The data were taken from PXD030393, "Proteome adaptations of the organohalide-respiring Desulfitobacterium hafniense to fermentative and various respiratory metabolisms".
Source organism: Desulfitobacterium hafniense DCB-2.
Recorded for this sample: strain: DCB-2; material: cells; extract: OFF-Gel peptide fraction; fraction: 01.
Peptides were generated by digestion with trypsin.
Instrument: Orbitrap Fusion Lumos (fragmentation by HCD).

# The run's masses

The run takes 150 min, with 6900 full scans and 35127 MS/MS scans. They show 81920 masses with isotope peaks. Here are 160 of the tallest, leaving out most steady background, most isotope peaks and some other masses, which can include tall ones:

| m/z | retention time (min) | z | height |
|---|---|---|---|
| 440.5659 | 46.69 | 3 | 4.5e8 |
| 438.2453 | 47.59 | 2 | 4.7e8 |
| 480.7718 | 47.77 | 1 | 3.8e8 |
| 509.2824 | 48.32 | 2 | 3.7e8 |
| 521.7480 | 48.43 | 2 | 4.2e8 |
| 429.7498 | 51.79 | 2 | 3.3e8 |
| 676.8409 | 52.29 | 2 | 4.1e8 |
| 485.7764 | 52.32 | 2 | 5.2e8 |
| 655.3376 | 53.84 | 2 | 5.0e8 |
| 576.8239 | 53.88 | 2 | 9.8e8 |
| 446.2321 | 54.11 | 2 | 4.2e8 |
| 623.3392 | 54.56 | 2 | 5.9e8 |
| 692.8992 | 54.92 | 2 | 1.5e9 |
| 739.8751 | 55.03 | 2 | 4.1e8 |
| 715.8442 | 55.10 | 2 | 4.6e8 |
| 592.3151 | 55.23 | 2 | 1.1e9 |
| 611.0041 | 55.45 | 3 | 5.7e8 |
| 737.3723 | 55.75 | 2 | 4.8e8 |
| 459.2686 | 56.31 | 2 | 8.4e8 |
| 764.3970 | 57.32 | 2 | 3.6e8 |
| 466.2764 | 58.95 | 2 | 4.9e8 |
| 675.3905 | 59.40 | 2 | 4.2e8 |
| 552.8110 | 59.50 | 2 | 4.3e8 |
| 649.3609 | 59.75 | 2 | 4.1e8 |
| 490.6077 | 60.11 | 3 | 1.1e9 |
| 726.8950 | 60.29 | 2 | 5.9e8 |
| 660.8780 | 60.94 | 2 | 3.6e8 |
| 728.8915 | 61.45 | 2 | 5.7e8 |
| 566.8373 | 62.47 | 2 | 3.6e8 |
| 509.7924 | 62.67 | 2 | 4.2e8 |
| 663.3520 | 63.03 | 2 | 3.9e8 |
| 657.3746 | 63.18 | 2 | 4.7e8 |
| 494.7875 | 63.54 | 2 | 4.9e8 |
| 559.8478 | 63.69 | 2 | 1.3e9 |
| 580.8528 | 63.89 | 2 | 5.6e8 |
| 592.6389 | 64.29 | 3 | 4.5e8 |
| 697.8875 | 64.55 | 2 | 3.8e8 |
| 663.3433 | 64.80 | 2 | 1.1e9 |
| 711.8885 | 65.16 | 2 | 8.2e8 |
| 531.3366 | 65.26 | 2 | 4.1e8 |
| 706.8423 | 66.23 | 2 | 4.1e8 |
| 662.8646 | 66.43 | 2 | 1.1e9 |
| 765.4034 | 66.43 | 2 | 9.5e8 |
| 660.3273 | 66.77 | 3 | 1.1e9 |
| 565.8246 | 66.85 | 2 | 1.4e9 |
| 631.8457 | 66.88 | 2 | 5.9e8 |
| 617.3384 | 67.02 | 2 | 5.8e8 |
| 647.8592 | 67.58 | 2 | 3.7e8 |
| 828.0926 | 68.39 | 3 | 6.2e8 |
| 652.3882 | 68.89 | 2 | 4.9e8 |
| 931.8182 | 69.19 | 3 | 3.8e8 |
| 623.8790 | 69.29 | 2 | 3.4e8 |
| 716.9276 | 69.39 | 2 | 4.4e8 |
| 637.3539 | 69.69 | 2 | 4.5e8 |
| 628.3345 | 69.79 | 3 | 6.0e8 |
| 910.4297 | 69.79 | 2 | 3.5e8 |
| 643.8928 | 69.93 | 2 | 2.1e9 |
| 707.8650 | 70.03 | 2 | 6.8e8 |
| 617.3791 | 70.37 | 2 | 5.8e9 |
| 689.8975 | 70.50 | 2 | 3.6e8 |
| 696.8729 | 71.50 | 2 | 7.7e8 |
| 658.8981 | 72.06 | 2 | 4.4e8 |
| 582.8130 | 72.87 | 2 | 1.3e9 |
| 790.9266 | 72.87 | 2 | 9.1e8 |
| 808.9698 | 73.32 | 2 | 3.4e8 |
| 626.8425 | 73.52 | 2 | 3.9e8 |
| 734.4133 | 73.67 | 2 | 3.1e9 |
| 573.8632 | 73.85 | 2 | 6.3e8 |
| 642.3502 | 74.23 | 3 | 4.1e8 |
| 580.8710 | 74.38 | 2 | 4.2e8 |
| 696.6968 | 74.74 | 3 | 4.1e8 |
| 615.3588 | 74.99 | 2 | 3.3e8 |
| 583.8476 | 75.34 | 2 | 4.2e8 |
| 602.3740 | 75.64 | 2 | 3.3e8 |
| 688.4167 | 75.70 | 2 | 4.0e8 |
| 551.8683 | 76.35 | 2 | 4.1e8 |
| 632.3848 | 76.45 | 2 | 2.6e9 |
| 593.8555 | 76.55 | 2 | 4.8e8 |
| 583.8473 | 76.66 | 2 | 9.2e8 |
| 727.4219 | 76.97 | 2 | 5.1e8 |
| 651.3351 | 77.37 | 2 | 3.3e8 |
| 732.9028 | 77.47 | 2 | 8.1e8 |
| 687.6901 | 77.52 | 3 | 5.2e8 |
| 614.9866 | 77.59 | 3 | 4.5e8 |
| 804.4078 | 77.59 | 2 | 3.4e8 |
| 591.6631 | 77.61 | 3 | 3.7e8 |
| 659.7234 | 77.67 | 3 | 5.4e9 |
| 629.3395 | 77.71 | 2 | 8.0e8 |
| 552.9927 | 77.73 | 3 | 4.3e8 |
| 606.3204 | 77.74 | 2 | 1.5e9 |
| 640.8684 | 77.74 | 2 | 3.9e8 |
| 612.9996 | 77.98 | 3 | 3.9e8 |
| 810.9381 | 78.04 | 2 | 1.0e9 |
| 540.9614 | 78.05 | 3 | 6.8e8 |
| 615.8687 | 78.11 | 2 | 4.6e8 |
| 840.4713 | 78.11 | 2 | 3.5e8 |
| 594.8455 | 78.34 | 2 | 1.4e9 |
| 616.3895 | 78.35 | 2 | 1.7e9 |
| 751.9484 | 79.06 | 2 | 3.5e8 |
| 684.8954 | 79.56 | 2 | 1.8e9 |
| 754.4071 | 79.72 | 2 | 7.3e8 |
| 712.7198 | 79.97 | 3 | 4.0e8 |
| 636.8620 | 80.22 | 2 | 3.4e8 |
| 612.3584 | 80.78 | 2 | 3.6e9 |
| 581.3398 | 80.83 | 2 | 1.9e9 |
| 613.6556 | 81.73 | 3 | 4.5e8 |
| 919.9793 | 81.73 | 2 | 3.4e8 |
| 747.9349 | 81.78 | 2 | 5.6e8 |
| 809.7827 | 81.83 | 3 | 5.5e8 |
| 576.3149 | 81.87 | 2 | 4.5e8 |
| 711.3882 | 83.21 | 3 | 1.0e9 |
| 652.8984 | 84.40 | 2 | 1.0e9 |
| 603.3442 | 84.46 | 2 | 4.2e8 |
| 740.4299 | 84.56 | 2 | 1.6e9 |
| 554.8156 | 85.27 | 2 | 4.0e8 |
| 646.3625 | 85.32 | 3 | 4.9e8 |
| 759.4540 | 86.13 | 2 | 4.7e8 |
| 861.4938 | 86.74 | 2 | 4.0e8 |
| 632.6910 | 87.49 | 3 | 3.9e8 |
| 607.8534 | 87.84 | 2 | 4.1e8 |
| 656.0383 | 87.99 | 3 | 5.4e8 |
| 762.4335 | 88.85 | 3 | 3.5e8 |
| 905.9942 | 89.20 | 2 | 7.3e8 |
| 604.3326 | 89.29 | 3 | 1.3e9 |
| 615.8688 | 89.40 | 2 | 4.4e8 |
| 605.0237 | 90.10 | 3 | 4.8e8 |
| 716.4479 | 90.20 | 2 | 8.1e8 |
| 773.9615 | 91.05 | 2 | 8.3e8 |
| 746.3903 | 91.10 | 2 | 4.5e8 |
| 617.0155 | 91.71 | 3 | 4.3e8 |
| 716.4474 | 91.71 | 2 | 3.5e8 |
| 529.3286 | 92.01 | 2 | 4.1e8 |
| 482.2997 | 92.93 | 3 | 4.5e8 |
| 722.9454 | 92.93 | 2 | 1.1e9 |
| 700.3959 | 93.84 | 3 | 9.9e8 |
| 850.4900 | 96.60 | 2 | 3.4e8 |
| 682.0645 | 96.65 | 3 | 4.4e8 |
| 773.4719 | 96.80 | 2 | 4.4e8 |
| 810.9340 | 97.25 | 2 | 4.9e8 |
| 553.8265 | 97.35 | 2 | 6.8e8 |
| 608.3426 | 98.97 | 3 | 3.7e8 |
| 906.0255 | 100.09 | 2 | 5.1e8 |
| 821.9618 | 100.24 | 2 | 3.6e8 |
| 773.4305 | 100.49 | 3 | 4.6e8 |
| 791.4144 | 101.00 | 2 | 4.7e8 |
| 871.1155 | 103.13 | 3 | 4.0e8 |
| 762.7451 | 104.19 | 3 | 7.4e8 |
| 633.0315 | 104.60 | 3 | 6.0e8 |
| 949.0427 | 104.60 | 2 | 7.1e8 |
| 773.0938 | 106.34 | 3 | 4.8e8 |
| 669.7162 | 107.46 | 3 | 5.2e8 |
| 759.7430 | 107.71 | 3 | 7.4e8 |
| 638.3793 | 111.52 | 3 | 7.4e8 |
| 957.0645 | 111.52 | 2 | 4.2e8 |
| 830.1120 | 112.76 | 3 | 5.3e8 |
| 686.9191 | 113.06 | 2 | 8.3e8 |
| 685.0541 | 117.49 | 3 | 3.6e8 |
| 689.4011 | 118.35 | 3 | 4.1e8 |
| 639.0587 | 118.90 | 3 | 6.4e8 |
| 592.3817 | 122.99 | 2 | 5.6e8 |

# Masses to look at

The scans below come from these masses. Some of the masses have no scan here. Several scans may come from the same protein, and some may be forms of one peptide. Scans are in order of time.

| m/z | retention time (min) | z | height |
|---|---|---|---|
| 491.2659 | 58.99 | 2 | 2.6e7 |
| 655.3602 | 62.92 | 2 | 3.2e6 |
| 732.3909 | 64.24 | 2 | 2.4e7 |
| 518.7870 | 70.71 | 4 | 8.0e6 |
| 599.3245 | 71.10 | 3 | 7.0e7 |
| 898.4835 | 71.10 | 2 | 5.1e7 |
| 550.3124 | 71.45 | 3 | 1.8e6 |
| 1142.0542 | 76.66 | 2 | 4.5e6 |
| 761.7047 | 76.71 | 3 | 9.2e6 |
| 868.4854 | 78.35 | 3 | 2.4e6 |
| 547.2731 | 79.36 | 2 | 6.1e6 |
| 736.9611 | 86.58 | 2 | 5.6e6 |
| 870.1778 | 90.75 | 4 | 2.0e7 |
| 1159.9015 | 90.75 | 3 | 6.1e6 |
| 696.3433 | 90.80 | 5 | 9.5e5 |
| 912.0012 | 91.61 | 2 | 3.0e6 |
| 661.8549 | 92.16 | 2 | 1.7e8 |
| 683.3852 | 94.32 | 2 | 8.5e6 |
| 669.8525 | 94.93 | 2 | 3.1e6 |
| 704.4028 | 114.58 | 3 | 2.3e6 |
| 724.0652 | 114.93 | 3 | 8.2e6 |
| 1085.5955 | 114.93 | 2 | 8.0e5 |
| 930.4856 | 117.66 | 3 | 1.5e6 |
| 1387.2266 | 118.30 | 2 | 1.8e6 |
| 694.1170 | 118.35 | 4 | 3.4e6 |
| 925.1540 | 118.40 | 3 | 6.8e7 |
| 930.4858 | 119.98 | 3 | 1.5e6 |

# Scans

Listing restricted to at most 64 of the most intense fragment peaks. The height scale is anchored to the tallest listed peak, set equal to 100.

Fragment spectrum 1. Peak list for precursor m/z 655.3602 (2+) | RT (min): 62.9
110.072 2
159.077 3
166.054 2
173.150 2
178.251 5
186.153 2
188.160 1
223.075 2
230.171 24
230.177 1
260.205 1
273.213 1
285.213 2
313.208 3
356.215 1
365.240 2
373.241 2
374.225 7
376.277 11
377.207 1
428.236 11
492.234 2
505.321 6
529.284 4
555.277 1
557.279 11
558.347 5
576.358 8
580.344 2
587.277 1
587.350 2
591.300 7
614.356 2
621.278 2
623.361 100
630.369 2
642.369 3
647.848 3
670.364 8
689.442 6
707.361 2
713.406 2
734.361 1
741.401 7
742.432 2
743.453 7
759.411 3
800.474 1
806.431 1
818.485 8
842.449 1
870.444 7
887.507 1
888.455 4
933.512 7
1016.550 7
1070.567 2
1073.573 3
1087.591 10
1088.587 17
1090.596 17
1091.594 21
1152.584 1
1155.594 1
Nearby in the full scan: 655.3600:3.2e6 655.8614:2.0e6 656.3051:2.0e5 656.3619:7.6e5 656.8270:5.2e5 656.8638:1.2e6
Ranking: {"(+229.16)-M(+15.99)DELAEK(+229.16)": "90%"}
Protein: Aldehyde oxidase and xanthine dehydrogenase molybdopterin binding (Dhaf_3146, B8G1B6)
What each peak is: 230.171 = cleaved tag; 376.277 = y1; 377.207 = b1; 428.236 = b2-CH4SO; 492.234 = b2; 505.321 = y2; 557.279 = b3-CH4SO; 558.347 = y3-H2O; 576.358 = y3; 621.278 = b3; 623.361 = precursor-CH4SO++; 670.364 = b4-CH4SO; 689.442 = y4; 734.361 = b4; 741.401 = b5-CH4SO; 800.474 = y5-H2O; 818.485 = y5; 870.444 = b6-CH4SO; 933.512 = y6

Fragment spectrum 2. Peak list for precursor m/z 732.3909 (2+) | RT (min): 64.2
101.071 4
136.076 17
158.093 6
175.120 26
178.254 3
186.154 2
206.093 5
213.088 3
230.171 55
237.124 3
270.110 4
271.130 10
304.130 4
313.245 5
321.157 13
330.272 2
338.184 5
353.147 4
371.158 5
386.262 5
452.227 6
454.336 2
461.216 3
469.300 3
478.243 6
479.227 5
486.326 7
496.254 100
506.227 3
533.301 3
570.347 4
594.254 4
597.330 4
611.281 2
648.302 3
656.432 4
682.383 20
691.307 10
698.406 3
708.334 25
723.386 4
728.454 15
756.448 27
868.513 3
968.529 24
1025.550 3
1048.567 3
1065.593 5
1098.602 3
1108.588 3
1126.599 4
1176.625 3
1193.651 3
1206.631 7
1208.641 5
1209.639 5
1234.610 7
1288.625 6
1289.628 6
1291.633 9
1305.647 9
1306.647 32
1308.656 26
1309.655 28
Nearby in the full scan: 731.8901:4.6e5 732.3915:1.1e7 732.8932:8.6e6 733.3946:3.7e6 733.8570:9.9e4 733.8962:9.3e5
Ranking: {"(+229.16)-GIQK(+100.02)PDGTYR": "85%"}
Protein: Aldehyde oxidase and xanthine dehydrogenase molybdopterin binding (Dhaf_3146, B8G1B6)
What each peak is: 101.071 = imm Q; 136.076 = imm Y; 158.093 = y1-NH3; 175.120 = y1; 213.088 = int PD; 230.171 = cleaved tag; 270.110 = int PDG; 321.157 = y2-NH3; 338.184 = y2; 371.158 = int PDGT; 478.243 = y4-H2O; 479.227 = y4-NH3; 496.254 = y4; 594.254 = y5-NH3; 611.281 = y5; 691.307 = y6-NH3; 708.334 = y6; 723.386 = precursor-H2O++; 728.454 = a4; 756.448 = b4; 968.529 = b6; 1025.550 = b7; 1098.602 = a8; 1108.588 = b8-H2O; 1126.599 = b8

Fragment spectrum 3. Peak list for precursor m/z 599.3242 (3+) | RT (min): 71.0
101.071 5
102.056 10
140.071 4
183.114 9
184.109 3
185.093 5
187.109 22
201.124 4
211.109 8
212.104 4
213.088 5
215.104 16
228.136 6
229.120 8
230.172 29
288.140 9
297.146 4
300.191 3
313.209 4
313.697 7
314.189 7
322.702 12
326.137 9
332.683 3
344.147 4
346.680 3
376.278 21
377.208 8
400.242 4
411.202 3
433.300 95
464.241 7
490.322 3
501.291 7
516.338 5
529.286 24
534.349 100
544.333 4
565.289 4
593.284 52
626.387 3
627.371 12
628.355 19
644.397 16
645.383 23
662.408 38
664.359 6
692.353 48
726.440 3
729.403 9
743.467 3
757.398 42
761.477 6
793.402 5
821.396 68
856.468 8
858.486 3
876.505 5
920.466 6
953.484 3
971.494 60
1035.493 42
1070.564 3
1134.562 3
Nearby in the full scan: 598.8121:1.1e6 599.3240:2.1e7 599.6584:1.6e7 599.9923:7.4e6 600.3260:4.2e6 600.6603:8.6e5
Ranking: {"(+229.16)-M(+15.99)SEVEVDVQTGK(+229.16)": "99%"}
Protein: Aldehyde oxidase and xanthine dehydrogenase molybdopterin binding (Dhaf_3146, B8G1B6)
What each peak is: 101.071 = imm Q; 102.056 = imm E; 187.109 = int VD-CO; 201.124 = int EV-CO; 211.109 = int EV-H2O; 215.104 = int VD; 228.136 = int VQ; 229.120 = int EV; 230.172 = cleaved tag; 322.702 = y4-H2O++; 326.137 = int EVD-H2O; 344.147 = int EVD; 376.278 = y1; 377.208 = b1; 400.242 = b2-CH4SO; 433.300 = y2; 464.241 = b2; 516.338 = y3-H2O; 529.286 = b3-CH4SO; 534.349 = y3; 565.289 = a3; 593.284 = b3; 628.355 = b4-CH4SO; 644.397 = y4-H2O; 645.383 = y4-NH3; 662.408 = y4; 664.359 = a4; 692.353 = b4; 743.467 = y5-H2O; 757.398 = b5-CH4SO; 761.477 = y5; 793.402 = a5; 821.396 = b5; 856.468 = b6-CH4SO; 858.486 = y6-H2O; 876.505 = y6; 920.466 = b6; 971.494 = b7-CH4SO; 1035.493 = b7; 1070.564 = b8-CH4SO; 1134.562 = b8

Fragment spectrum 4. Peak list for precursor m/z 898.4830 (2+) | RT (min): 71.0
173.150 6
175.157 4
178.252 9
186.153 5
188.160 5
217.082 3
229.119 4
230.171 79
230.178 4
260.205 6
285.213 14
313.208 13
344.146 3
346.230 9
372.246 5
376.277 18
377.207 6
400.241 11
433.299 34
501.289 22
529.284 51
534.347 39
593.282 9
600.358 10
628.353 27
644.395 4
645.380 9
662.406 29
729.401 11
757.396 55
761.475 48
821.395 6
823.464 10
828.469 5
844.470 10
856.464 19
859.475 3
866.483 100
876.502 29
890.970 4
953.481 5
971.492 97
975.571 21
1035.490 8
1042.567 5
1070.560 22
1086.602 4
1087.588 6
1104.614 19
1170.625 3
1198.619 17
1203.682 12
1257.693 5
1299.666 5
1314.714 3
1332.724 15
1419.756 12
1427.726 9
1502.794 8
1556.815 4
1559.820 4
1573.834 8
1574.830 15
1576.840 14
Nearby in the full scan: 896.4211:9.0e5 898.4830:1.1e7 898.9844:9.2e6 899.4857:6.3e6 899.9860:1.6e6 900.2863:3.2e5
The same neutral mass as scan 3, at another charge and at about the same time. The peaks in common include that scan's b5, b7, y1, y2, y3, y4, y5 and y6.
Ranking: {"(+229.16)-M(+15.99)SEVEVDVQTGK(+229.16)": "99%"}
Protein: Aldehyde oxidase and xanthine dehydrogenase molybdopterin binding (Dhaf_3146, B8G1B6)
What each peak is: 230.171 = cleaved tag; 344.146 = int EVD; 376.277 = y1; 377.207 = b1; 400.241 = b2-CH4SO; 433.299 = y2; 529.284 = b3-CH4SO; 534.347 = y3; 593.282 = b3; 628.353 = b4-CH4SO; 644.395 = y4-H2O; 645.380 = y4-NH3; 662.406 = y4; 757.396 = b5-CH4SO; 761.475 = y5; 821.395 = b5; 856.464 = b6-CH4SO; 859.475 = y6-NH3; 866.483 = precursor-CH4SO++; 876.502 = y6; 971.492 = b7-CH4SO; 975.571 = y7; 1035.490 = b7; 1070.560 = b8-CH4SO; 1086.602 = y8-H2O; 1087.588 = y8-NH3; 1104.614 = y8; 1198.619 = b9-CH4SO; 1203.682 = y9; 1299.666 = b10-CH4SO; 1314.714 = y10-H2O; 1332.724 = y10; 1419.756 = y11

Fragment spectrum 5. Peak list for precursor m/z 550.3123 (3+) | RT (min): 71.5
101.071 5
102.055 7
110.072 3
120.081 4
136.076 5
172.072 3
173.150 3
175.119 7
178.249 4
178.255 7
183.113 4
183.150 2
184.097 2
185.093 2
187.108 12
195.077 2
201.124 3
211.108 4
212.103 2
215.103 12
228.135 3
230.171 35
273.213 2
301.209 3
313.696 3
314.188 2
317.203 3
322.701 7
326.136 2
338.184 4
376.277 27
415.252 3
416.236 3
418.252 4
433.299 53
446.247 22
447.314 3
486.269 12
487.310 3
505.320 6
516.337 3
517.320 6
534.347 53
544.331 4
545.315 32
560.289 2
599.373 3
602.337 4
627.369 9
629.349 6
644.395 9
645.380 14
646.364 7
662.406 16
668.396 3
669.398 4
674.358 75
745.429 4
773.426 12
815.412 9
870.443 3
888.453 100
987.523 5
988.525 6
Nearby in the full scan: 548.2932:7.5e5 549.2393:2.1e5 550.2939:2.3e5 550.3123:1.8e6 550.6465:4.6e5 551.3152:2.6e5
Relative to scan 3, this peptide measures about 147.04 Da lighter. Recurring here: scan 3's y1, y2, y3 and y4. Shifted by that mass: that scan's b2 to 317.203 (b1 here), b3 to 446.247 (b2 here), b4 to 545.315 (b3 here), b5 to 674.358 (b4 here), b6 to 773.426 (b5 here).
Ranking: {"(+229.16)-SEVEVDVQTGK(+229.16)": "99%"}
Protein: Aldehyde oxidase and xanthine dehydrogenase molybdopterin binding (Dhaf_3146, B8G1B6)
What each peak is: 101.071 = imm Q; 102.055 = imm E; 187.108 = int VD-CO; 215.103 = int VD; 228.135 = int VQ; 230.171 = cleaved tag; 317.203 = b1; 322.701 = y4-H2O++; 376.277 = y1; 418.252 = a2; 433.299 = y2; 446.247 = b2; 516.337 = y3-H2O; 517.320 = a3; 534.347 = y3; 545.315 = b3; 644.395 = y4-H2O; 645.380 = y4-NH3; 646.364 = a4; 662.406 = y4; 674.358 = b4; 745.429 = a5; 773.426 = b5; 870.443 = b6-H2O; 888.453 = b6; 987.523 = b7

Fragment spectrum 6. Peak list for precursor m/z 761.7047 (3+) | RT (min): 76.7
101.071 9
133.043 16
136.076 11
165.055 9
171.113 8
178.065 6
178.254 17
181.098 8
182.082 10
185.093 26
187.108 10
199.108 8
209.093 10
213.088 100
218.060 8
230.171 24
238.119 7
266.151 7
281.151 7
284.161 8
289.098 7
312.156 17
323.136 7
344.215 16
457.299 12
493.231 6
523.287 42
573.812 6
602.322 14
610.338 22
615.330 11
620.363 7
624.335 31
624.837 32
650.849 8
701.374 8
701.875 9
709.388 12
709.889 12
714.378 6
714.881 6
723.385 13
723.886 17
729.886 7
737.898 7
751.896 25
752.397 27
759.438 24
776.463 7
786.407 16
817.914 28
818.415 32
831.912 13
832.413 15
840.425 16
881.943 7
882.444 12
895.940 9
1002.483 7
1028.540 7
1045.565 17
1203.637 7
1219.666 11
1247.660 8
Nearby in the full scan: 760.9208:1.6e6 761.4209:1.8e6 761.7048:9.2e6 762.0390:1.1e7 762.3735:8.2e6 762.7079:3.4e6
Ranking: {"(+229.16)-NIYRPGDTTPTGC(+57.02)QPDVY": "99%"}
Protein: Aldehyde oxidase and xanthine dehydrogenase molybdopterin binding (Dhaf_3146, B8G1B6)
What each peak is: 101.071 = imm Q; 133.043 = imm C(cam); 136.076 = imm Y; 182.082 = y1; 230.171 = cleaved tag; 281.151 = y2; 312.156 = int PDV; 344.215 = b1; 457.299 = b2; 493.231 = y4; 523.287 = b7++; 573.812 = b8++; 615.330 = b9-H2O++; 620.363 = b3; 624.335 = b9++; 624.837 = b9++ iso1; 714.378 = b11-H2O++; 714.881 = b11-H2O++ iso1; 723.385 = b11++; 723.886 = b11++ iso1; 751.896 = b12++; 752.397 = b12++ iso1; 759.438 = b4-NH3; 776.463 = b4; 831.912 = b13++; 832.413 = b13++ iso1; 895.940 = b14++; 1028.540 = b7-NH3; 1045.565 = b7; 1219.666 = a9; 1247.660 = b9

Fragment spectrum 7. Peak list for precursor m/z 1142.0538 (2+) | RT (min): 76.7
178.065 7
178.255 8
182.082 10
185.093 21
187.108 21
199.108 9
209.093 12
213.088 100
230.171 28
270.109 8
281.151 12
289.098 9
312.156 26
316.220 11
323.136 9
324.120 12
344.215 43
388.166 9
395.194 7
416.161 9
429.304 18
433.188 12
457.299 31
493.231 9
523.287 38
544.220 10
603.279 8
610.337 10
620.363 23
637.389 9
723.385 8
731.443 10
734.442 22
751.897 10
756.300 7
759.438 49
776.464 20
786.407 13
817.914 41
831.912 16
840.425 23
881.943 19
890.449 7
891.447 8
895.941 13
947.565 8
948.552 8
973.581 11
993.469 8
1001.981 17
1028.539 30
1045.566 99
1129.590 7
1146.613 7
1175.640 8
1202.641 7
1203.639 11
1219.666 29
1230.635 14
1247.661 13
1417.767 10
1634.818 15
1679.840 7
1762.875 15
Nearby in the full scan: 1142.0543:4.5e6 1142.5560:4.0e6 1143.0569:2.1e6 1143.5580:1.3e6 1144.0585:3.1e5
Same neutral mass as scan 6, in a different charge state and at about the same time. Shared peaks include that scan's b9, b11++, b12++, b13++, b14++, y1, y2 and y4.
Ranking: {"(+229.16)-NIYRPGDTTPTGC(+57.02)QPDVY": "99%"}
Protein: Aldehyde oxidase and xanthine dehydrogenase molybdopterin binding (Dhaf_3146, B8G1B6)
What each peak is: 182.082 = y1; 185.093 = int PD-CO; 199.108 = int TP; 213.088 = int PD; 230.171 = cleaved tag; 270.109 = int PGD; 281.151 = y2; 289.098 = int C(+57.02)Q; 312.156 = int PDV; 316.220 = a1; 344.215 = b1; 416.161 = int PTGC(+57.02); 429.304 = a2; 457.299 = b2; 493.231 = y4; 544.220 = int PTGC(+57.02)Q; 603.279 = y5-H2O; 620.363 = b3; 723.385 = b11++; 751.897 = b12++; 759.438 = b4-NH3; 776.464 = b4; 831.912 = b13++; 895.941 = b14++; 993.469 = b16-NH3++; 1001.981 = b16++; 1028.539 = b7-NH3; 1045.566 = b7; 1129.590 = b8-NH3; 1146.613 = b8; 1219.666 = a9; 1230.635 = b9-NH3; 1247.661 = b9

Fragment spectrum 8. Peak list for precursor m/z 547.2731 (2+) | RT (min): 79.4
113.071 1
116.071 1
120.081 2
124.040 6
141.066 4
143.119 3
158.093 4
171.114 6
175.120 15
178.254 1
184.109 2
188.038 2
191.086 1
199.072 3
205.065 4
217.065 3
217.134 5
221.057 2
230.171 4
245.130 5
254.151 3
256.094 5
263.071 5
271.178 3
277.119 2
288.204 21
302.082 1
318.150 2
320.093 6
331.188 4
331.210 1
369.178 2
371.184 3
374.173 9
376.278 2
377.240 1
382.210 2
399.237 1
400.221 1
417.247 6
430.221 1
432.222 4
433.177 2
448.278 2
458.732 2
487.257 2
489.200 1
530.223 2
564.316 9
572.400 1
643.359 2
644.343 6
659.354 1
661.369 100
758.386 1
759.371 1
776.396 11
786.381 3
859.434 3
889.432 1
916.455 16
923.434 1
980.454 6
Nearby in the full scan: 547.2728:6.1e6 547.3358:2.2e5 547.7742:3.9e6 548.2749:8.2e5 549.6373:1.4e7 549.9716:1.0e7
Ranking: {"LGM(+15.99)DPFELR": "99%"}
Protein: Aldehyde oxidase and xanthine dehydrogenase molybdopterin binding (Dhaf_3146, B8G1B6)
What each peak is: 120.081 = imm F; 143.119 = a2; 158.093 = y1-NH3; 171.114 = b2; 175.120 = y1; 205.065 = int GM(+15.99); 217.134 = int PF-CO; 245.130 = int PF; 254.151 = b3-CH4SO; 263.071 = int M(+15.99)D; 271.178 = y2-NH3; 277.119 = int FE; 288.204 = y2; 318.150 = b3; 320.093 = int GM(+15.99)D; 331.188 = y5++; 369.178 = b4-CH4SO; 374.173 = int PFE; 399.237 = y3-H2O; 400.221 = y3-NH3; 417.247 = y3; 433.177 = b4; 487.257 = int PFEL; 489.200 = int DPFE; 564.316 = y4; 643.359 = y5-H2O; 644.343 = y5-NH3; 661.369 = y5; 758.386 = y6-H2O; 759.371 = y6-NH3; 776.396 = y6; 859.434 = y7-CH4SO; 916.455 = y8-CH4SO; 923.434 = y7; 980.454 = y8

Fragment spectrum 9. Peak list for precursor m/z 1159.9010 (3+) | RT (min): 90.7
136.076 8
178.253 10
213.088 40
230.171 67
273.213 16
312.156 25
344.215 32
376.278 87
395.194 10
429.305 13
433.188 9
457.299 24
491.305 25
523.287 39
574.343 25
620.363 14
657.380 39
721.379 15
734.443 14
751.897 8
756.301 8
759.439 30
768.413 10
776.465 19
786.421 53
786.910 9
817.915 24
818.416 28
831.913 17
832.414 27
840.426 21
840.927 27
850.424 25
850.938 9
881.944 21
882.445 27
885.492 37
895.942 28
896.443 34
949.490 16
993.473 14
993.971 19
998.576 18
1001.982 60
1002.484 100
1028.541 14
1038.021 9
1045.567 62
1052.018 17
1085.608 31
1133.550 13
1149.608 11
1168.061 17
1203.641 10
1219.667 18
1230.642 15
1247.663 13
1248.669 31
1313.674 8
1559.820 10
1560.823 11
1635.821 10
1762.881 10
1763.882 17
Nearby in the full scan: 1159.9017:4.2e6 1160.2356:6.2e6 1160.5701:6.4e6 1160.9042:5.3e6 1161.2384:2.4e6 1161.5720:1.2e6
Relative to scan 7, this peptide measures about 1194.59 Da heavier. Shared peaks include that scan's b3, b4, b7, b9, b12++, b13++, b14++ and b16++.
Ranking: {"(+229.16)-NIYRPGDTTPTGC(+57.02)QPDVYSLVEM(+15.99)M(+15.99)DK(+229.16)": "90%"}
Protein: Aldehyde oxidase and xanthine dehydrogenase molybdopterin binding (Dhaf_3146, B8G1B6)
What each peak is: 136.076 = imm Y; 230.171 = cleaved tag; 312.156 = int PDV; 344.215 = b1; 376.278 = y1; 429.305 = a2; 457.299 = b2; 491.305 = y2; 523.287 = b7++; 574.343 = y3-CH4SO; 620.363 = b3; 721.379 = y4-CH4SO; 751.897 = b12++; 759.439 = b4-NH3; 776.465 = b4; 831.913 = b13++; 832.414 = b13++ iso1; 850.424 = y5-CH4SO; 895.942 = b14++; 896.443 = b14++ iso1; 949.490 = y6-CH4SO; 993.473 = b16-NH3++; 993.971 = b16-NH3++ iso1; 1001.982 = b16++; 1002.484 = b16++ iso1; 1028.541 = b7-NH3; 1045.567 = b7; 1149.608 = y8-CH4SO; 1168.061 = b19-NH3++; 1219.667 = a9; 1230.642 = b9-NH3; 1247.663 = b9

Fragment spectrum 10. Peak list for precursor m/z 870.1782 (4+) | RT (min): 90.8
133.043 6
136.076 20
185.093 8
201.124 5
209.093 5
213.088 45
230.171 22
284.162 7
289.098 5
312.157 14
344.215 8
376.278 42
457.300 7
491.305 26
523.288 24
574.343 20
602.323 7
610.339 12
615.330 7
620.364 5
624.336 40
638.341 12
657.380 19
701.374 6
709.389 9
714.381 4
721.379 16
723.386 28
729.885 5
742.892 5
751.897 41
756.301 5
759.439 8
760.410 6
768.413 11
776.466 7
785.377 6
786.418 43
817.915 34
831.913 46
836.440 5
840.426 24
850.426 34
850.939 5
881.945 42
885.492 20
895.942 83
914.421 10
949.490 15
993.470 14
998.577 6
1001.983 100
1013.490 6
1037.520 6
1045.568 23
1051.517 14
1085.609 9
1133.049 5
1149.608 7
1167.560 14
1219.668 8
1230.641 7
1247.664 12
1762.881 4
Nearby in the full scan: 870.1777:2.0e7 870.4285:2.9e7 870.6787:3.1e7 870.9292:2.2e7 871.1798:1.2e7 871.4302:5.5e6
The same neutral mass as scan 9, in a different charge state and at about the same time. Recurring here: scan 9's b7++, b9, b12++, b13++, b14++, b16++, y1 and y2.
Ranking: {"(+229.16)-NIYRPGDTTPTGC(+57.02)QPDVYSLVEM(+15.99)M(+15.99)DK(+229.16)": "99%"}
Protein: Aldehyde oxidase and xanthine dehydrogenase molybdopterin binding (Dhaf_3146, B8G1B6)
What each peak is: 133.043 = imm C(cam); 136.076 = imm Y; 185.093 = int PD-CO; 201.124 = int SL; 213.088 = int PD; 230.171 = cleaved tag; 289.098 = int C(+57.02)Q; 312.157 = int PDV; 344.215 = b1; 376.278 = y1; 457.300 = b2; 491.305 = y2; 523.288 = b7++; 574.343 = y3-CH4SO; 615.330 = b9-H2O++; 620.364 = b3; 624.336 = b9++; 638.341 = y3; 714.381 = b11-H2O++; 721.379 = y4-CH4SO; 723.386 = b11++; 742.892 = b12-H2O++; 751.897 = b12++; 759.439 = b4-NH3; 776.466 = b4; 785.377 = y4; 831.913 = b13++; 850.426 = y5-CH4SO; 895.942 = b14++; 914.421 = y5; 949.490 = y6-CH4SO; 993.470 = b16-NH3++; 1001.983 = b16++; 1013.490 = y6; 1045.568 = b7; 1051.517 = b17++; 1133.049 = b18++; 1149.608 = y8-CH4SO; 1167.560 = b19-H2O++; 1219.668 = a9; 1230.641 = b9-NH3; 1247.664 = b9

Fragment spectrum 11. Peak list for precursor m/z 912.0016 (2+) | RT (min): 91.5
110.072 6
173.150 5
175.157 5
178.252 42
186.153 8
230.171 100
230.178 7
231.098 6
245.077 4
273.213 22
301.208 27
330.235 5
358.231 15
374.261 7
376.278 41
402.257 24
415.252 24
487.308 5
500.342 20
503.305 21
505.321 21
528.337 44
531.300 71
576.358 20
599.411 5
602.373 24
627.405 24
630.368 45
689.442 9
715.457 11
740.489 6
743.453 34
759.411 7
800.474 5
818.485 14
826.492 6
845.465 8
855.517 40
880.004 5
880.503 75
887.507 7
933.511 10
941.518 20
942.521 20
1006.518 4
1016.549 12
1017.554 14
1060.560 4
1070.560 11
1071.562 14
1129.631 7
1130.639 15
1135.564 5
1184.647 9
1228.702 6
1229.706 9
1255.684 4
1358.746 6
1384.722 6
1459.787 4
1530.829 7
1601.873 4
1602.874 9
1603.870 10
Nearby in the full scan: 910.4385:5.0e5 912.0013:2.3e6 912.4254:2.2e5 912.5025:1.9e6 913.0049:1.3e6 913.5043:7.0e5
Against scan 1, this peptide measures about 513.28 Da heavier. Shared peaks include that scan's y1, y2, y3, y4, y5 and y6.
Ranking: {"(+229.16)-ATEVLM(+15.99)DELAEK(+229.16)": "99%"}
Protein: Aldehyde oxidase and xanthine dehydrogenase molybdopterin binding (Dhaf_3146, B8G1B6)
What each peak is: 230.171 = cleaved tag; 273.213 = a1; 301.208 = b1; 374.261 = a2; 376.278 = y1; 402.257 = b2; 487.308 = y2-H2O; 503.305 = a3; 505.321 = y2; 531.300 = b3; 576.358 = y3; 602.373 = a4; 630.368 = b4; 689.442 = y4; 715.457 = a5; 743.453 = b5; 800.474 = y5-H2O; 818.485 = y5; 826.492 = b6-CH4SO; 880.004 = precursor-CH4SO++; 933.511 = y6; 941.518 = b7-CH4SO; 942.521 = b7-CH4SO iso1; 1016.549 = y7-CH4SO; 1017.554 = y7-CH4SO iso1; 1070.560 = b8-CH4SO; 1071.562 = b8-CH4SO iso1; 1129.631 = y8-CH4SO; 1228.702 = y9-CH4SO; 1229.706 = y9-CH4SO iso1

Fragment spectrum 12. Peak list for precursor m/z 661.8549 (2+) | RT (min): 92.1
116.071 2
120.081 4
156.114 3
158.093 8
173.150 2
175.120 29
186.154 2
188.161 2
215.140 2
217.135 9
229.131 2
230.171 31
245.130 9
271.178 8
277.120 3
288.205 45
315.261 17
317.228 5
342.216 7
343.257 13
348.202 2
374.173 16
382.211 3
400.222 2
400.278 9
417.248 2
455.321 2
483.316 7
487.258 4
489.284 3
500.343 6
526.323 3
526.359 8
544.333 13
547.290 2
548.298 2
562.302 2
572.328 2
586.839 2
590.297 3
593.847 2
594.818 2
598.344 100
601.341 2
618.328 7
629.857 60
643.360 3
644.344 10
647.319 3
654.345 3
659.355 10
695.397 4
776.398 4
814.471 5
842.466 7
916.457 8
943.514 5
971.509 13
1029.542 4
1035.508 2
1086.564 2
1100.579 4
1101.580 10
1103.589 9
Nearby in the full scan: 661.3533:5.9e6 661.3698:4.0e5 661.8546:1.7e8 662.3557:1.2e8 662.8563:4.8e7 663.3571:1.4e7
Relative to scan 8, the neutral mass is about 229.16 Da heavier. Shared peaks include that scan's y1, y2, y3 and y6. Shifted by that mass: that scan's b2 to 400.278.
Ranking: {"(+229.16)-LGM(+15.99)DPFELR": "99%"}
Protein: Aldehyde oxidase and xanthine dehydrogenase molybdopterin binding (Dhaf_3146, B8G1B6)
What each peak is: 120.081 = imm F; 158.093 = y1-NH3; 175.120 = y1; 230.171 = cleaved tag; 271.178 = y2-NH3; 288.205 = y2; 315.261 = a1; 343.257 = b1; 374.173 = int PFE; 400.222 = y3-NH3; 400.278 = b2; 417.248 = y3; 483.316 = b3-CH4SO; 487.258 = int PFEL; 547.290 = y4-NH3; 598.344 = b4-CH4SO; 629.857 = precursor-CH4SO++; 643.360 = y5-H2O; 644.344 = y5-NH3; 695.397 = b5-CH4SO; 776.398 = y6; 842.466 = b6-CH4SO; 916.457 = y8-CH4SO; 971.509 = b7-CH4SO; 1035.508 = b7

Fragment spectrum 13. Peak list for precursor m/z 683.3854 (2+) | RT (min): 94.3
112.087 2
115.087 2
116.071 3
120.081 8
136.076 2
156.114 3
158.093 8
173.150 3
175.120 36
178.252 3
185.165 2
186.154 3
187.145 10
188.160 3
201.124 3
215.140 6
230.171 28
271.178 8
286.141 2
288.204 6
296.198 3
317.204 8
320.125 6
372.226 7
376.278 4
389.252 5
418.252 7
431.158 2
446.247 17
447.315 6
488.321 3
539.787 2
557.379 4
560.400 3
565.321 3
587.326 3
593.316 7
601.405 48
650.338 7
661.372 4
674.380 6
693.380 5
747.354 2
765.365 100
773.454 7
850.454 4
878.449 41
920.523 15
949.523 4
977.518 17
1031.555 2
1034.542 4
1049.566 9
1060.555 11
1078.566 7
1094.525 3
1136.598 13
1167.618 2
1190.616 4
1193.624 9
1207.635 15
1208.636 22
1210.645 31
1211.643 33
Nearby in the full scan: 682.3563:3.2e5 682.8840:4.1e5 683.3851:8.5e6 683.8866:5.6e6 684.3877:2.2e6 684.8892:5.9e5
Ranking: {"(+229.16)-SEFGDLVTLR": "99%"}
Protein: Aldehyde oxidase and xanthine dehydrogenase molybdopterin binding (Dhaf_3146, B8G1B6)
What each peak is: 112.087 = imm R-NH3; 120.081 = imm F; 158.093 = y1-NH3; 175.120 = y1; 187.145 = int TL-CO; 201.124 = int VT; 215.140 = int TL; 230.171 = cleaved tag; 271.178 = y2-NH3; 286.141 = int GDL; 288.204 = y2; 317.204 = b1; 320.125 = int FGD; 372.226 = y3-NH3; 389.252 = y3; 418.252 = a2; 446.247 = b2; 488.321 = y4; 565.321 = a3; 593.316 = b3; 601.405 = y5; 650.338 = b4; 674.380 = precursor-H2O++; 747.354 = b5-H2O; 765.365 = b5; 773.454 = y7; 850.454 = a6; 878.449 = b6; 920.523 = y8; 949.523 = a7; 977.518 = b7; 1031.555 = y9-H2O; 1049.566 = y9; 1060.555 = b8-H2O; 1078.566 = b8

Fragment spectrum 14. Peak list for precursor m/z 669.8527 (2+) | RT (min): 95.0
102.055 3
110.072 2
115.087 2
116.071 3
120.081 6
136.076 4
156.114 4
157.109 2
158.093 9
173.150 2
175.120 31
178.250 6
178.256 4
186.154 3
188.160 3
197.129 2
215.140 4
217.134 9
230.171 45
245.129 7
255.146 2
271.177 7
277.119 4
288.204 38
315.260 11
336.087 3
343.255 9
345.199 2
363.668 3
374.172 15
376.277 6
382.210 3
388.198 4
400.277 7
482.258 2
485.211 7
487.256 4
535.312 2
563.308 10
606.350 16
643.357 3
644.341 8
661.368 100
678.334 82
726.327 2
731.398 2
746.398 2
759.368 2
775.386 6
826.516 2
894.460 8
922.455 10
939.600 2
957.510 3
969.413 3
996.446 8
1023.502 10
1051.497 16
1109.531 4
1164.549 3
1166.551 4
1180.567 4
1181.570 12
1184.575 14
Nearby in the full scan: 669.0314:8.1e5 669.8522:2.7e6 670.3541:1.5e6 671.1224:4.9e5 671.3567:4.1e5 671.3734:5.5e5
Against scan 12, this peptide measures about 16.00 Da heavier. Shared peaks include that scan's b1, b2, y1 and y2. Shifted by that mass: scan 12's b7 to 1051.497.
Ranking: {"(+229.16)-LGM(+31.99)DPFELR": "90%"}
Protein: Aldehyde oxidase and xanthine dehydrogenase molybdopterin binding (Dhaf_3146, B8G1B6)
What each peak is: 102.055 = imm E; 120.081 = imm F; 157.109 = y1-H2O; 158.093 = y1-NH3; 175.120 = y1; 217.134 = int PF-CO; 230.171 = cleaved tag; 245.129 = int PF; 271.177 = y2-NH3; 277.119 = int FE; 288.204 = y2; 315.260 = a1; 336.087 = int GM(+31.99)D; 343.255 = b1; 374.172 = int PFE; 400.277 = b2; 487.256 = int PFEL; 535.312 = a3; 563.308 = b3; 643.357 = y5-H2O; 644.341 = y5-NH3; 661.368 = y5; 678.334 = b4; 759.368 = y6-NH3; 775.386 = b5; 894.460 = a6; 922.455 = b6; 996.446 = y8; 1023.502 = a7; 1051.497 = b7

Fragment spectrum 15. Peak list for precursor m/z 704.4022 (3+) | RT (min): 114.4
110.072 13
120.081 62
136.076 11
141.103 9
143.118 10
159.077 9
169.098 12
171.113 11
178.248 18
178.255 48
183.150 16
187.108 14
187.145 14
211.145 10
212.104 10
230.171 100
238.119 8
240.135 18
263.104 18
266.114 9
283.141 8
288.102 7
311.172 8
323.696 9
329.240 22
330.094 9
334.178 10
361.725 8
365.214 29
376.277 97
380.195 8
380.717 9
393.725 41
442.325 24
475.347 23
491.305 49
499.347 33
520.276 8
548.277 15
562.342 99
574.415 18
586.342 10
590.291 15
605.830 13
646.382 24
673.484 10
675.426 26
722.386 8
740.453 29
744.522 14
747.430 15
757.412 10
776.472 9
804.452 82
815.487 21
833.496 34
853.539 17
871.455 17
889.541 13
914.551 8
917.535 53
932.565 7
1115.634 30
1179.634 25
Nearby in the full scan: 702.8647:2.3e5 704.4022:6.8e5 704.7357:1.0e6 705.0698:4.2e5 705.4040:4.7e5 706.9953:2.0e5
Ranking: {"(+229.16)-VLGM(+15.99)TGIFDVGTLAN(+0.98)K(+229.16)": "99%"}
Protein: Aldehyde oxidase and xanthine dehydrogenase molybdopterin binding (Dhaf_3146, B8G1B6)
What each peak is: 120.081 = imm F; 143.118 = int LG-CO; 159.077 = int TG; 171.113 = int LG; 230.171 = cleaved tag; 263.104 = int FD; 329.240 = b1; 376.277 = y1; 442.325 = b2; 491.305 = y2; 499.347 = b3; 562.342 = y3; 646.382 = b4; 675.426 = y4; 740.453 = b6-CH4SO; 747.430 = b5; 776.472 = y5; 804.452 = b6; 815.487 = y6-H2O; 833.496 = y6; 853.539 = b7-CH4SO; 889.541 = a7; 914.551 = y7-H2O; 917.535 = b7; 932.565 = y7; 1115.634 = b9-CH4SO; 1179.634 = b9

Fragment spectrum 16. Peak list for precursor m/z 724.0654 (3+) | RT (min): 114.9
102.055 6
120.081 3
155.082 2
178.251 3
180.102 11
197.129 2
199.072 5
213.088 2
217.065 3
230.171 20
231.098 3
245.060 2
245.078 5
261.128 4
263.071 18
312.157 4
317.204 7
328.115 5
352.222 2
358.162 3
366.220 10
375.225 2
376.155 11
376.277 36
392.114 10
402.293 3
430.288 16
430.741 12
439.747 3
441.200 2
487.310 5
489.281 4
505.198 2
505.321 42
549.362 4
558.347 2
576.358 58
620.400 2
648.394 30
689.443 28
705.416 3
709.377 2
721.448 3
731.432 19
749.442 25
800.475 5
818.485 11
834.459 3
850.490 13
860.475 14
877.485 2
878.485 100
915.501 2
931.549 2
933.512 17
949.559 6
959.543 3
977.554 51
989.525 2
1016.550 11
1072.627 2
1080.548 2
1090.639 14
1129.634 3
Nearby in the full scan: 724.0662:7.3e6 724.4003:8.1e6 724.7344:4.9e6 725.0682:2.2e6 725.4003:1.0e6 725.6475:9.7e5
Against scan 11, this peptide measures about 347.19 Da heavier. Shared peaks include that scan's y1, y2, y3, y4, y5 and y6. Shifted by that mass: that scan's b1 to 648.394 (b4 here), b2 to 749.442 (b5 here), b3 to 878.485 (b6 here), b4 to 977.554 (b7 here), b5 to 1090.639 (b8 here).
Ranking: {"(+229.16)-SLFATEVLM(+15.99)DELAEK(+229.16)": "99%"}
Protein: Aldehyde oxidase and xanthine dehydrogenase molybdopterin binding (Dhaf_3146, B8G1B6)
What each peak is: 102.055 = imm E; 120.081 = imm F; 213.088 = int TE-H2O; 230.171 = cleaved tag; 231.098 = int TE; 245.078 = int DE; 261.128 = int LM(+15.99); 263.071 = int M(+15.99)D; 317.204 = b1; 358.162 = int DEL; 376.155 = int LM(+15.99)D; 376.277 = y1; 392.114 = int M(+15.99)DE; 402.293 = a2; 430.288 = b2; 487.310 = y2-H2O; 505.198 = int LM(+15.99)DE; 505.321 = y2; 549.362 = a3; 558.347 = y3-H2O; 576.358 = y3; 620.400 = a4; 648.394 = b4; 689.443 = y4; 721.448 = a5; 731.432 = b5-H2O; 749.442 = b5; 800.475 = y5-H2O; 818.485 = y5; 850.490 = a6; 860.475 = b6-H2O; 878.485 = b6; 915.501 = y6-H2O; 933.512 = y6; 949.559 = a7; 959.543 = b7-H2O; 977.554 = b7; 1016.550 = y7-CH4SO; 1072.627 = b8-H2O; 1080.548 = y7; 1090.639 = b8; 1129.634 = y8-CH4SO

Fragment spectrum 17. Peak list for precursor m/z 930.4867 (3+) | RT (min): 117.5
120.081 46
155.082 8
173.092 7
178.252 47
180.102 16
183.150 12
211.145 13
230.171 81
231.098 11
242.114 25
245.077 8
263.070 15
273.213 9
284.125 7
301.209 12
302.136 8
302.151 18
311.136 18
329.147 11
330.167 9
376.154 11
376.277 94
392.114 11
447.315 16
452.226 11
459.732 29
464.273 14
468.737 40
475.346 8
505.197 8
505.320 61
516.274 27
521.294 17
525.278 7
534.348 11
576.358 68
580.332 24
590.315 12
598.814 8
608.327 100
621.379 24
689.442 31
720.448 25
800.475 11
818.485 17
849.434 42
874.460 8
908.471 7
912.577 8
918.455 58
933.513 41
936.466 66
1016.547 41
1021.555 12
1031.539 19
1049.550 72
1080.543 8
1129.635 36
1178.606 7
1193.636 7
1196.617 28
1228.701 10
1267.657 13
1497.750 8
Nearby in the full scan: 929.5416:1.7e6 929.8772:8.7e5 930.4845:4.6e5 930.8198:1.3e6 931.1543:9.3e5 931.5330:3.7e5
Relative to scan 16, the neutral mass is about 619.26 Da heavier. Recurring here: scan 16's y1, y2, y3, y4, y5, y6 and y7. Moved by the same mass: scan 16's b1 to 936.466 (b7 here), b2 to 1049.550 (b8 here), b4 to 1267.657 (b10 here), b6 to 1497.750 (b12 here).
Ranking: {"(+229.16)-AYGSP(+15.99)QSLFATEVLM(+15.99)DELAEK(+229.16)": "75%"}
Protein: Aldehyde oxidase and xanthine dehydrogenase molybdopterin binding (Dhaf_3146, B8G1B6), if the peptide is right
What each peak is: 120.081 = imm F; 155.082 = int AT-H2O; 173.092 = int AT; 230.171 = cleaved tag; 231.098 = int TE; 242.114 = int P(+15.99)Q; 245.077 = int DE; 263.070 = int M(+15.99)D; 273.213 = a1; 284.125 = int ATE-H2O; 301.209 = b1; 302.136 = int ATE; 311.136 = int SP(+15.99)Q-H2O; 329.147 = int SP(+15.99)Q; 330.167 = int TEV; 376.154 = int LM(+15.99)D; 376.277 = y1; 392.114 = int M(+15.99)DE; 464.273 = b2; 505.197 = int LM(+15.99)DE; 505.320 = y2; 521.294 = b3; 576.358 = y3; 580.332 = a4; 590.315 = b4-H2O; 608.327 = b4; 689.442 = y4; 800.475 = y5-H2O; 818.485 = y5; 849.434 = b6; 908.471 = a7; 918.455 = b7-H2O; 933.513 = y6; 936.466 = b7; 1016.547 = y7-CH4SO; 1021.555 = a8; 1031.539 = b8-H2O; 1049.550 = b8; 1080.543 = y7; 1129.635 = y8-CH4SO; 1178.606 = b9-H2O; 1193.636 = y8; 1196.617 = b9; 1228.701 = y9-CH4SO; 1267.657 = b10; 1497.750 = b12

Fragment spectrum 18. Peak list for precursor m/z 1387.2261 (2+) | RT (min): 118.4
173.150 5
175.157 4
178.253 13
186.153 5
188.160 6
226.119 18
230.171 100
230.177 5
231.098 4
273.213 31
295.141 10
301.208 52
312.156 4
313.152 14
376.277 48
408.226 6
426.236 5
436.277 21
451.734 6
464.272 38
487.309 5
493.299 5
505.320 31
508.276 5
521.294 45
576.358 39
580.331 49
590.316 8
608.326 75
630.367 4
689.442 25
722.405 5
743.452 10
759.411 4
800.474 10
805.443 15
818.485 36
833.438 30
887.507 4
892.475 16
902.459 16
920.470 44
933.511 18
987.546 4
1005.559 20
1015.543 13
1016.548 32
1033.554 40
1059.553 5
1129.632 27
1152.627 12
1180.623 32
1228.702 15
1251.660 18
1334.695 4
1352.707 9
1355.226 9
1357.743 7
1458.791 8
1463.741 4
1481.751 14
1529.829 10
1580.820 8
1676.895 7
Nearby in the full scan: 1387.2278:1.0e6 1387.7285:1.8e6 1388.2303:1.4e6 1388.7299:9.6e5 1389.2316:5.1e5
Against scan 16, the neutral mass is about 603.26 Da heavier. Recurring here: that scan's y1, y2, y3, y4, y5 and y6. Shifted by that mass: scan 16's b1 to 920.470 (b7 here), b2 to 1033.554 (b8 here), b4 to 1251.660 (b10 here), b5 to 1352.707 (b11 here), b6 to 1481.751 (b12 here).
Ranking: {"(+229.16)-AYGSPQSLFATEVLM(+15.99)DELAEK(+229.16)": "99%"}
Protein: Aldehyde oxidase and xanthine dehydrogenase molybdopterin binding (Dhaf_3146, B8G1B6)
What each peak is: 226.119 = int PQ; 230.171 = cleaved tag; 231.098 = int TE; 273.213 = a1; 295.141 = int SPQ-H2O; 301.208 = b1; 313.152 = int SPQ; 376.277 = y1; 426.236 = int PQSL; 436.277 = a2; 464.272 = b2; 487.309 = y2-H2O; 493.299 = a3; 505.320 = y2; 521.294 = b3; 576.358 = y3; 580.331 = a4; 590.316 = b4-H2O; 608.326 = b4; 689.442 = y4; 800.474 = y5-H2O; 805.443 = a6; 818.485 = y5; 833.438 = b6; 892.475 = a7; 902.459 = b7-H2O; 920.470 = b7; 933.511 = y6; 1005.559 = a8; 1015.543 = b8-H2O; 1016.548 = y7-CH4SO; 1033.554 = b8; 1129.632 = y8-CH4SO; 1152.627 = a9; 1180.623 = b9; 1228.702 = y9-CH4SO; 1251.660 = b10; 1334.695 = b11-H2O; 1352.707 = b11; 1355.226 = precursor-CH4SO++; 1357.743 = y10-CH4SO; 1458.791 = y11-CH4SO; 1463.741 = b12-H2O; 1481.751 = b12; 1529.829 = y12-CH4SO; 1580.820 = b13; 1676.895 = y13-CH4SO

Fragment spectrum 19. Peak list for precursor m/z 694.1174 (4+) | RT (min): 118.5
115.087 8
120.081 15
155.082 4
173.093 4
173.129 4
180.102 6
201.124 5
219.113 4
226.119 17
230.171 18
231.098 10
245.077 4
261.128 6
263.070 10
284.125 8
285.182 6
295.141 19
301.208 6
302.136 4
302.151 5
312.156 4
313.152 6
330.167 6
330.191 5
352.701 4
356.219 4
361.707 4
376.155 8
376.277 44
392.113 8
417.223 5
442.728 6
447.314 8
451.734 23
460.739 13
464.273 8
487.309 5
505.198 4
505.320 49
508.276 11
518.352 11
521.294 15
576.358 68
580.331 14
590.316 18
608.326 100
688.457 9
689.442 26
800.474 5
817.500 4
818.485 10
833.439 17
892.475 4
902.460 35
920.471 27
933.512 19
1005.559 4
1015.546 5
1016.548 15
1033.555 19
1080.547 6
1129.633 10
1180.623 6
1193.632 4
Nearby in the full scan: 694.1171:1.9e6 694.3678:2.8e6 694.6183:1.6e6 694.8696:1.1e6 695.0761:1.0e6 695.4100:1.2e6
Same neutral mass as scan 18, in a different charge state and at about the same time. Shared peaks include scan 18's b8, b9, y1, y2, y3, y4, y5 and y6.
Ranking: {"(+229.16)-AYGSPQSLFATEVLM(+15.99)DELAEK(+229.16)": "99%"}
Protein: Aldehyde oxidase and xanthine dehydrogenase molybdopterin binding (Dhaf_3146, B8G1B6)
What each peak is: 120.081 = imm F; 155.082 = int AT-H2O; 173.093 = int AT; 173.129 = int SL-CO; 201.124 = int SL; 219.113 = int FA; 226.119 = int PQ; 230.171 = cleaved tag; 231.098 = int TE; 245.077 = int DE; 261.128 = int LM(+15.99); 263.070 = int M(+15.99)D; 284.125 = int ATE-H2O; 295.141 = int SPQ-H2O; 301.208 = b1; 302.136 = int ATE; 312.156 = int TEV-H2O; 313.152 = int SPQ; 330.167 = int TEV; 376.155 = int LM(+15.99)D; 376.277 = y1; 392.113 = int M(+15.99)DE; 464.273 = b2; 487.309 = y2-H2O; 505.198 = int LM(+15.99)DE; 505.320 = y2; 521.294 = b3; 576.358 = y3; 580.331 = a4; 590.316 = b4-H2O; 608.326 = b4; 689.442 = y4; 800.474 = y5-H2O; 818.485 = y5; 833.439 = b6; 892.475 = a7; 902.460 = b7-H2O; 920.471 = b7; 933.512 = y6; 1005.559 = a8; 1015.546 = b8-H2O; 1016.548 = y7-CH4SO; 1033.555 = b8; 1080.547 = y7; 1129.633 = y8-CH4SO; 1180.623 = b9; 1193.632 = y8

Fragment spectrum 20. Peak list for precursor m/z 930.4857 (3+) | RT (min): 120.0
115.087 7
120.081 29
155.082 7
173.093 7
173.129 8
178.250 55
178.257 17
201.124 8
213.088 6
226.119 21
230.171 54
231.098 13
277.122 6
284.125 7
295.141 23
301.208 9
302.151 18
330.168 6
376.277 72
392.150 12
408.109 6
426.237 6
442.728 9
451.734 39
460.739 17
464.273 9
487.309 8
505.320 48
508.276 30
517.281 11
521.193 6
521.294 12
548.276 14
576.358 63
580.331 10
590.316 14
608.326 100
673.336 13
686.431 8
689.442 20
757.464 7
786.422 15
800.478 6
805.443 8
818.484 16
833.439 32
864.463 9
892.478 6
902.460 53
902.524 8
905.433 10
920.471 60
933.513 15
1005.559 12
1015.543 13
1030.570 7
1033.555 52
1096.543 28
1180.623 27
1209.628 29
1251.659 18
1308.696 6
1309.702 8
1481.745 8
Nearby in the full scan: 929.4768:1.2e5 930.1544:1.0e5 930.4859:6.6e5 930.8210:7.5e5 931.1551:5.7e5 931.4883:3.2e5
Compared with scan 19, the neutral mass is about 15.99 Da heavier. Recurring here: that scan's b8, b9, y1, y2, y3, y4, y5 and y6. Moved by the same mass: that scan's y7 to 1096.543, y8 to 1209.628.
Ranking: {"(+229.16)-AYGSPQSLFATEVLM(+31.99)DELAEK(+229.16)": "90%"}
Protein: Aldehyde oxidase and xanthine dehydrogenase molybdopterin binding (Dhaf_3146, B8G1B6)
What each peak is: 120.081 = imm F; 155.082 = int AT-H2O; 173.093 = int AT; 173.129 = int SL-CO; 201.124 = int SL; 213.088 = int TE-H2O; 226.119 = int PQ; 230.171 = cleaved tag; 231.098 = int TE; 277.122 = int LM(+31.99); 301.208 = b1; 330.168 = int TEV; 376.277 = y1; 392.150 = int LM(+31.99)D; 408.109 = int M(+31.99)DE; 426.237 = int PQSL; 464.273 = b2; 487.309 = y2-H2O; 505.320 = y2; 521.193 = int LM(+31.99)DE; 521.294 = b3; 576.358 = y3; 580.331 = a4; 590.316 = b4-H2O; 608.326 = b4; 689.442 = y4; 800.478 = y5-H2O; 805.443 = a6; 818.484 = y5; 833.439 = b6; 892.478 = a7; 902.460 = b7-H2O; 920.471 = b7; 933.513 = y6; 1005.559 = a8; 1015.543 = b8-H2O; 1033.555 = b8; 1096.543 = y7; 1180.623 = b9; 1209.628 = y8; 1251.659 = b10; 1308.696 = y9; 1309.702 = y9 iso1; 1481.745 = b12

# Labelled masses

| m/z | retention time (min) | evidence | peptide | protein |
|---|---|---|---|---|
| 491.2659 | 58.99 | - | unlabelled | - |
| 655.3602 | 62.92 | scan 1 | (+229.16)-M(+15.99)DELAEK(+229.16) | Aldehyde oxidase and xanthine dehydrogenase molybdopterin binding (B8G1B6) |
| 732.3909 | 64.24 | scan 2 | (+229.16)-GIQK(+100.02)PDGTYR | Aldehyde oxidase and xanthine dehydrogenase molybdopterin binding (B8G1B6) |
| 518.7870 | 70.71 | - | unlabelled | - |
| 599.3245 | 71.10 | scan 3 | (+229.16)-M(+15.99)SEVEVDVQTGK(+229.16) | Aldehyde oxidase and xanthine dehydrogenase molybdopterin binding (B8G1B6) |
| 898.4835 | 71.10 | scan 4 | (+229.16)-M(+15.99)SEVEVDVQTGK(+229.16) | Aldehyde oxidase and xanthine dehydrogenase molybdopterin binding (B8G1B6) |
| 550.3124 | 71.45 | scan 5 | (+229.16)-SEVEVDVQTGK(+229.16) | Aldehyde oxidase and xanthine dehydrogenase molybdopterin binding (B8G1B6) |
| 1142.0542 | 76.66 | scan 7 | (+229.16)-NIYRPGDTTPTGC(+57.02)QPDVY | Aldehyde oxidase and xanthine dehydrogenase molybdopterin binding (B8G1B6) |
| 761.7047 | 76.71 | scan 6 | (+229.16)-NIYRPGDTTPTGC(+57.02)QPDVY | Aldehyde oxidase and xanthine dehydrogenase molybdopterin binding (B8G1B6) |
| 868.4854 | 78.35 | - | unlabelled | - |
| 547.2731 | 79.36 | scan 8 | LGM(+15.99)DPFELR | Aldehyde oxidase and xanthine dehydrogenase molybdopterin binding (B8G1B6) |
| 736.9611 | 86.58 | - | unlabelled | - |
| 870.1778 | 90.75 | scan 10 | (+229.16)-NIYRPGDTTPTGC(+57.02)QPDVYSLVEM(+15.99)M(+15.99)DK(+229.16) | Aldehyde oxidase and xanthine dehydrogenase molybdopterin binding (B8G1B6) |
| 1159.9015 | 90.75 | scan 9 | (+229.16)-NIYRPGDTTPTGC(+57.02)QPDVYSLVEM(+15.99)M(+15.99)DK(+229.16) | Aldehyde oxidase and xanthine dehydrogenase molybdopterin binding (B8G1B6) |
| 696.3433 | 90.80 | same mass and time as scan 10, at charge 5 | (+229.16)-NIYRPGDTTPTGC(+57.02)QPDVYSLVEM(+15.99)M(+15.99)DK(+229.16) | Aldehyde oxidase and xanthine dehydrogenase molybdopterin binding (B8G1B6) |
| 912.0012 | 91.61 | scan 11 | (+229.16)-ATEVLM(+15.99)DELAEK(+229.16) | Aldehyde oxidase and xanthine dehydrogenase molybdopterin binding (B8G1B6) |
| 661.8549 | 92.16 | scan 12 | (+229.16)-LGM(+15.99)DPFELR | Aldehyde oxidase and xanthine dehydrogenase molybdopterin binding (B8G1B6) |
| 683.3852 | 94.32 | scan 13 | (+229.16)-SEFGDLVTLR | Aldehyde oxidase and xanthine dehydrogenase molybdopterin binding (B8G1B6) |
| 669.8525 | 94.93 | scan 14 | (+229.16)-LGM(+31.99)DPFELR | Aldehyde oxidase and xanthine dehydrogenase molybdopterin binding (B8G1B6) |
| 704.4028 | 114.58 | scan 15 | (+229.16)-VLGM(+15.99)TGIFDVGTLAN(+0.98)K(+229.16) | Aldehyde oxidase and xanthine dehydrogenase molybdopterin binding (B8G1B6) |
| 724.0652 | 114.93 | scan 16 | (+229.16)-SLFATEVLM(+15.99)DELAEK(+229.16) | Aldehyde oxidase and xanthine dehydrogenase molybdopterin binding (B8G1B6) |
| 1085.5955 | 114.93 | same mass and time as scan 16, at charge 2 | (+229.16)-SLFATEVLM(+15.99)DELAEK(+229.16) | Aldehyde oxidase and xanthine dehydrogenase molybdopterin binding (B8G1B6) |
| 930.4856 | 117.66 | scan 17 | (+229.16)-AYGSP(+15.99)QSLFATEVLM(+15.99)DELAEK(+229.16) (uncertain) | Aldehyde oxidase and xanthine dehydrogenase molybdopterin binding (B8G1B6), if the peptide is right |
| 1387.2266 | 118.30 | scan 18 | (+229.16)-AYGSPQSLFATEVLM(+15.99)DELAEK(+229.16) | Aldehyde oxidase and xanthine dehydrogenase molybdopterin binding (B8G1B6) |
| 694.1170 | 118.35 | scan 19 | (+229.16)-AYGSPQSLFATEVLM(+15.99)DELAEK(+229.16) | Aldehyde oxidase and xanthine dehydrogenase molybdopterin binding (B8G1B6) |
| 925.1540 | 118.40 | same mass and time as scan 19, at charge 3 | (+229.16)-AYGSPQSLFATEVLM(+15.99)DELAEK(+229.16) | Aldehyde oxidase and xanthine dehydrogenase molybdopterin binding (B8G1B6) |
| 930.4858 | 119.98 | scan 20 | (+229.16)-AYGSPQSLFATEVLM(+31.99)DELAEK(+229.16) | Aldehyde oxidase and xanthine dehydrogenase molybdopterin binding (B8G1B6) |

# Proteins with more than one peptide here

- Scans 1, 2, 3, 4, 5, 6, 7, 8, 9, 10, 11, 12, 13, 14, 15, 16, 18, 19 and 20: 12 peptides of Aldehyde oxidase and xanthine dehydrogenase molybdopterin binding (Dhaf_3146, B8G1B6). These scans cover residues 493-502, 535-564, 567-592, 718-727, 773-784 and 787-802 of its 910 residues. Scan 17 may belong here too.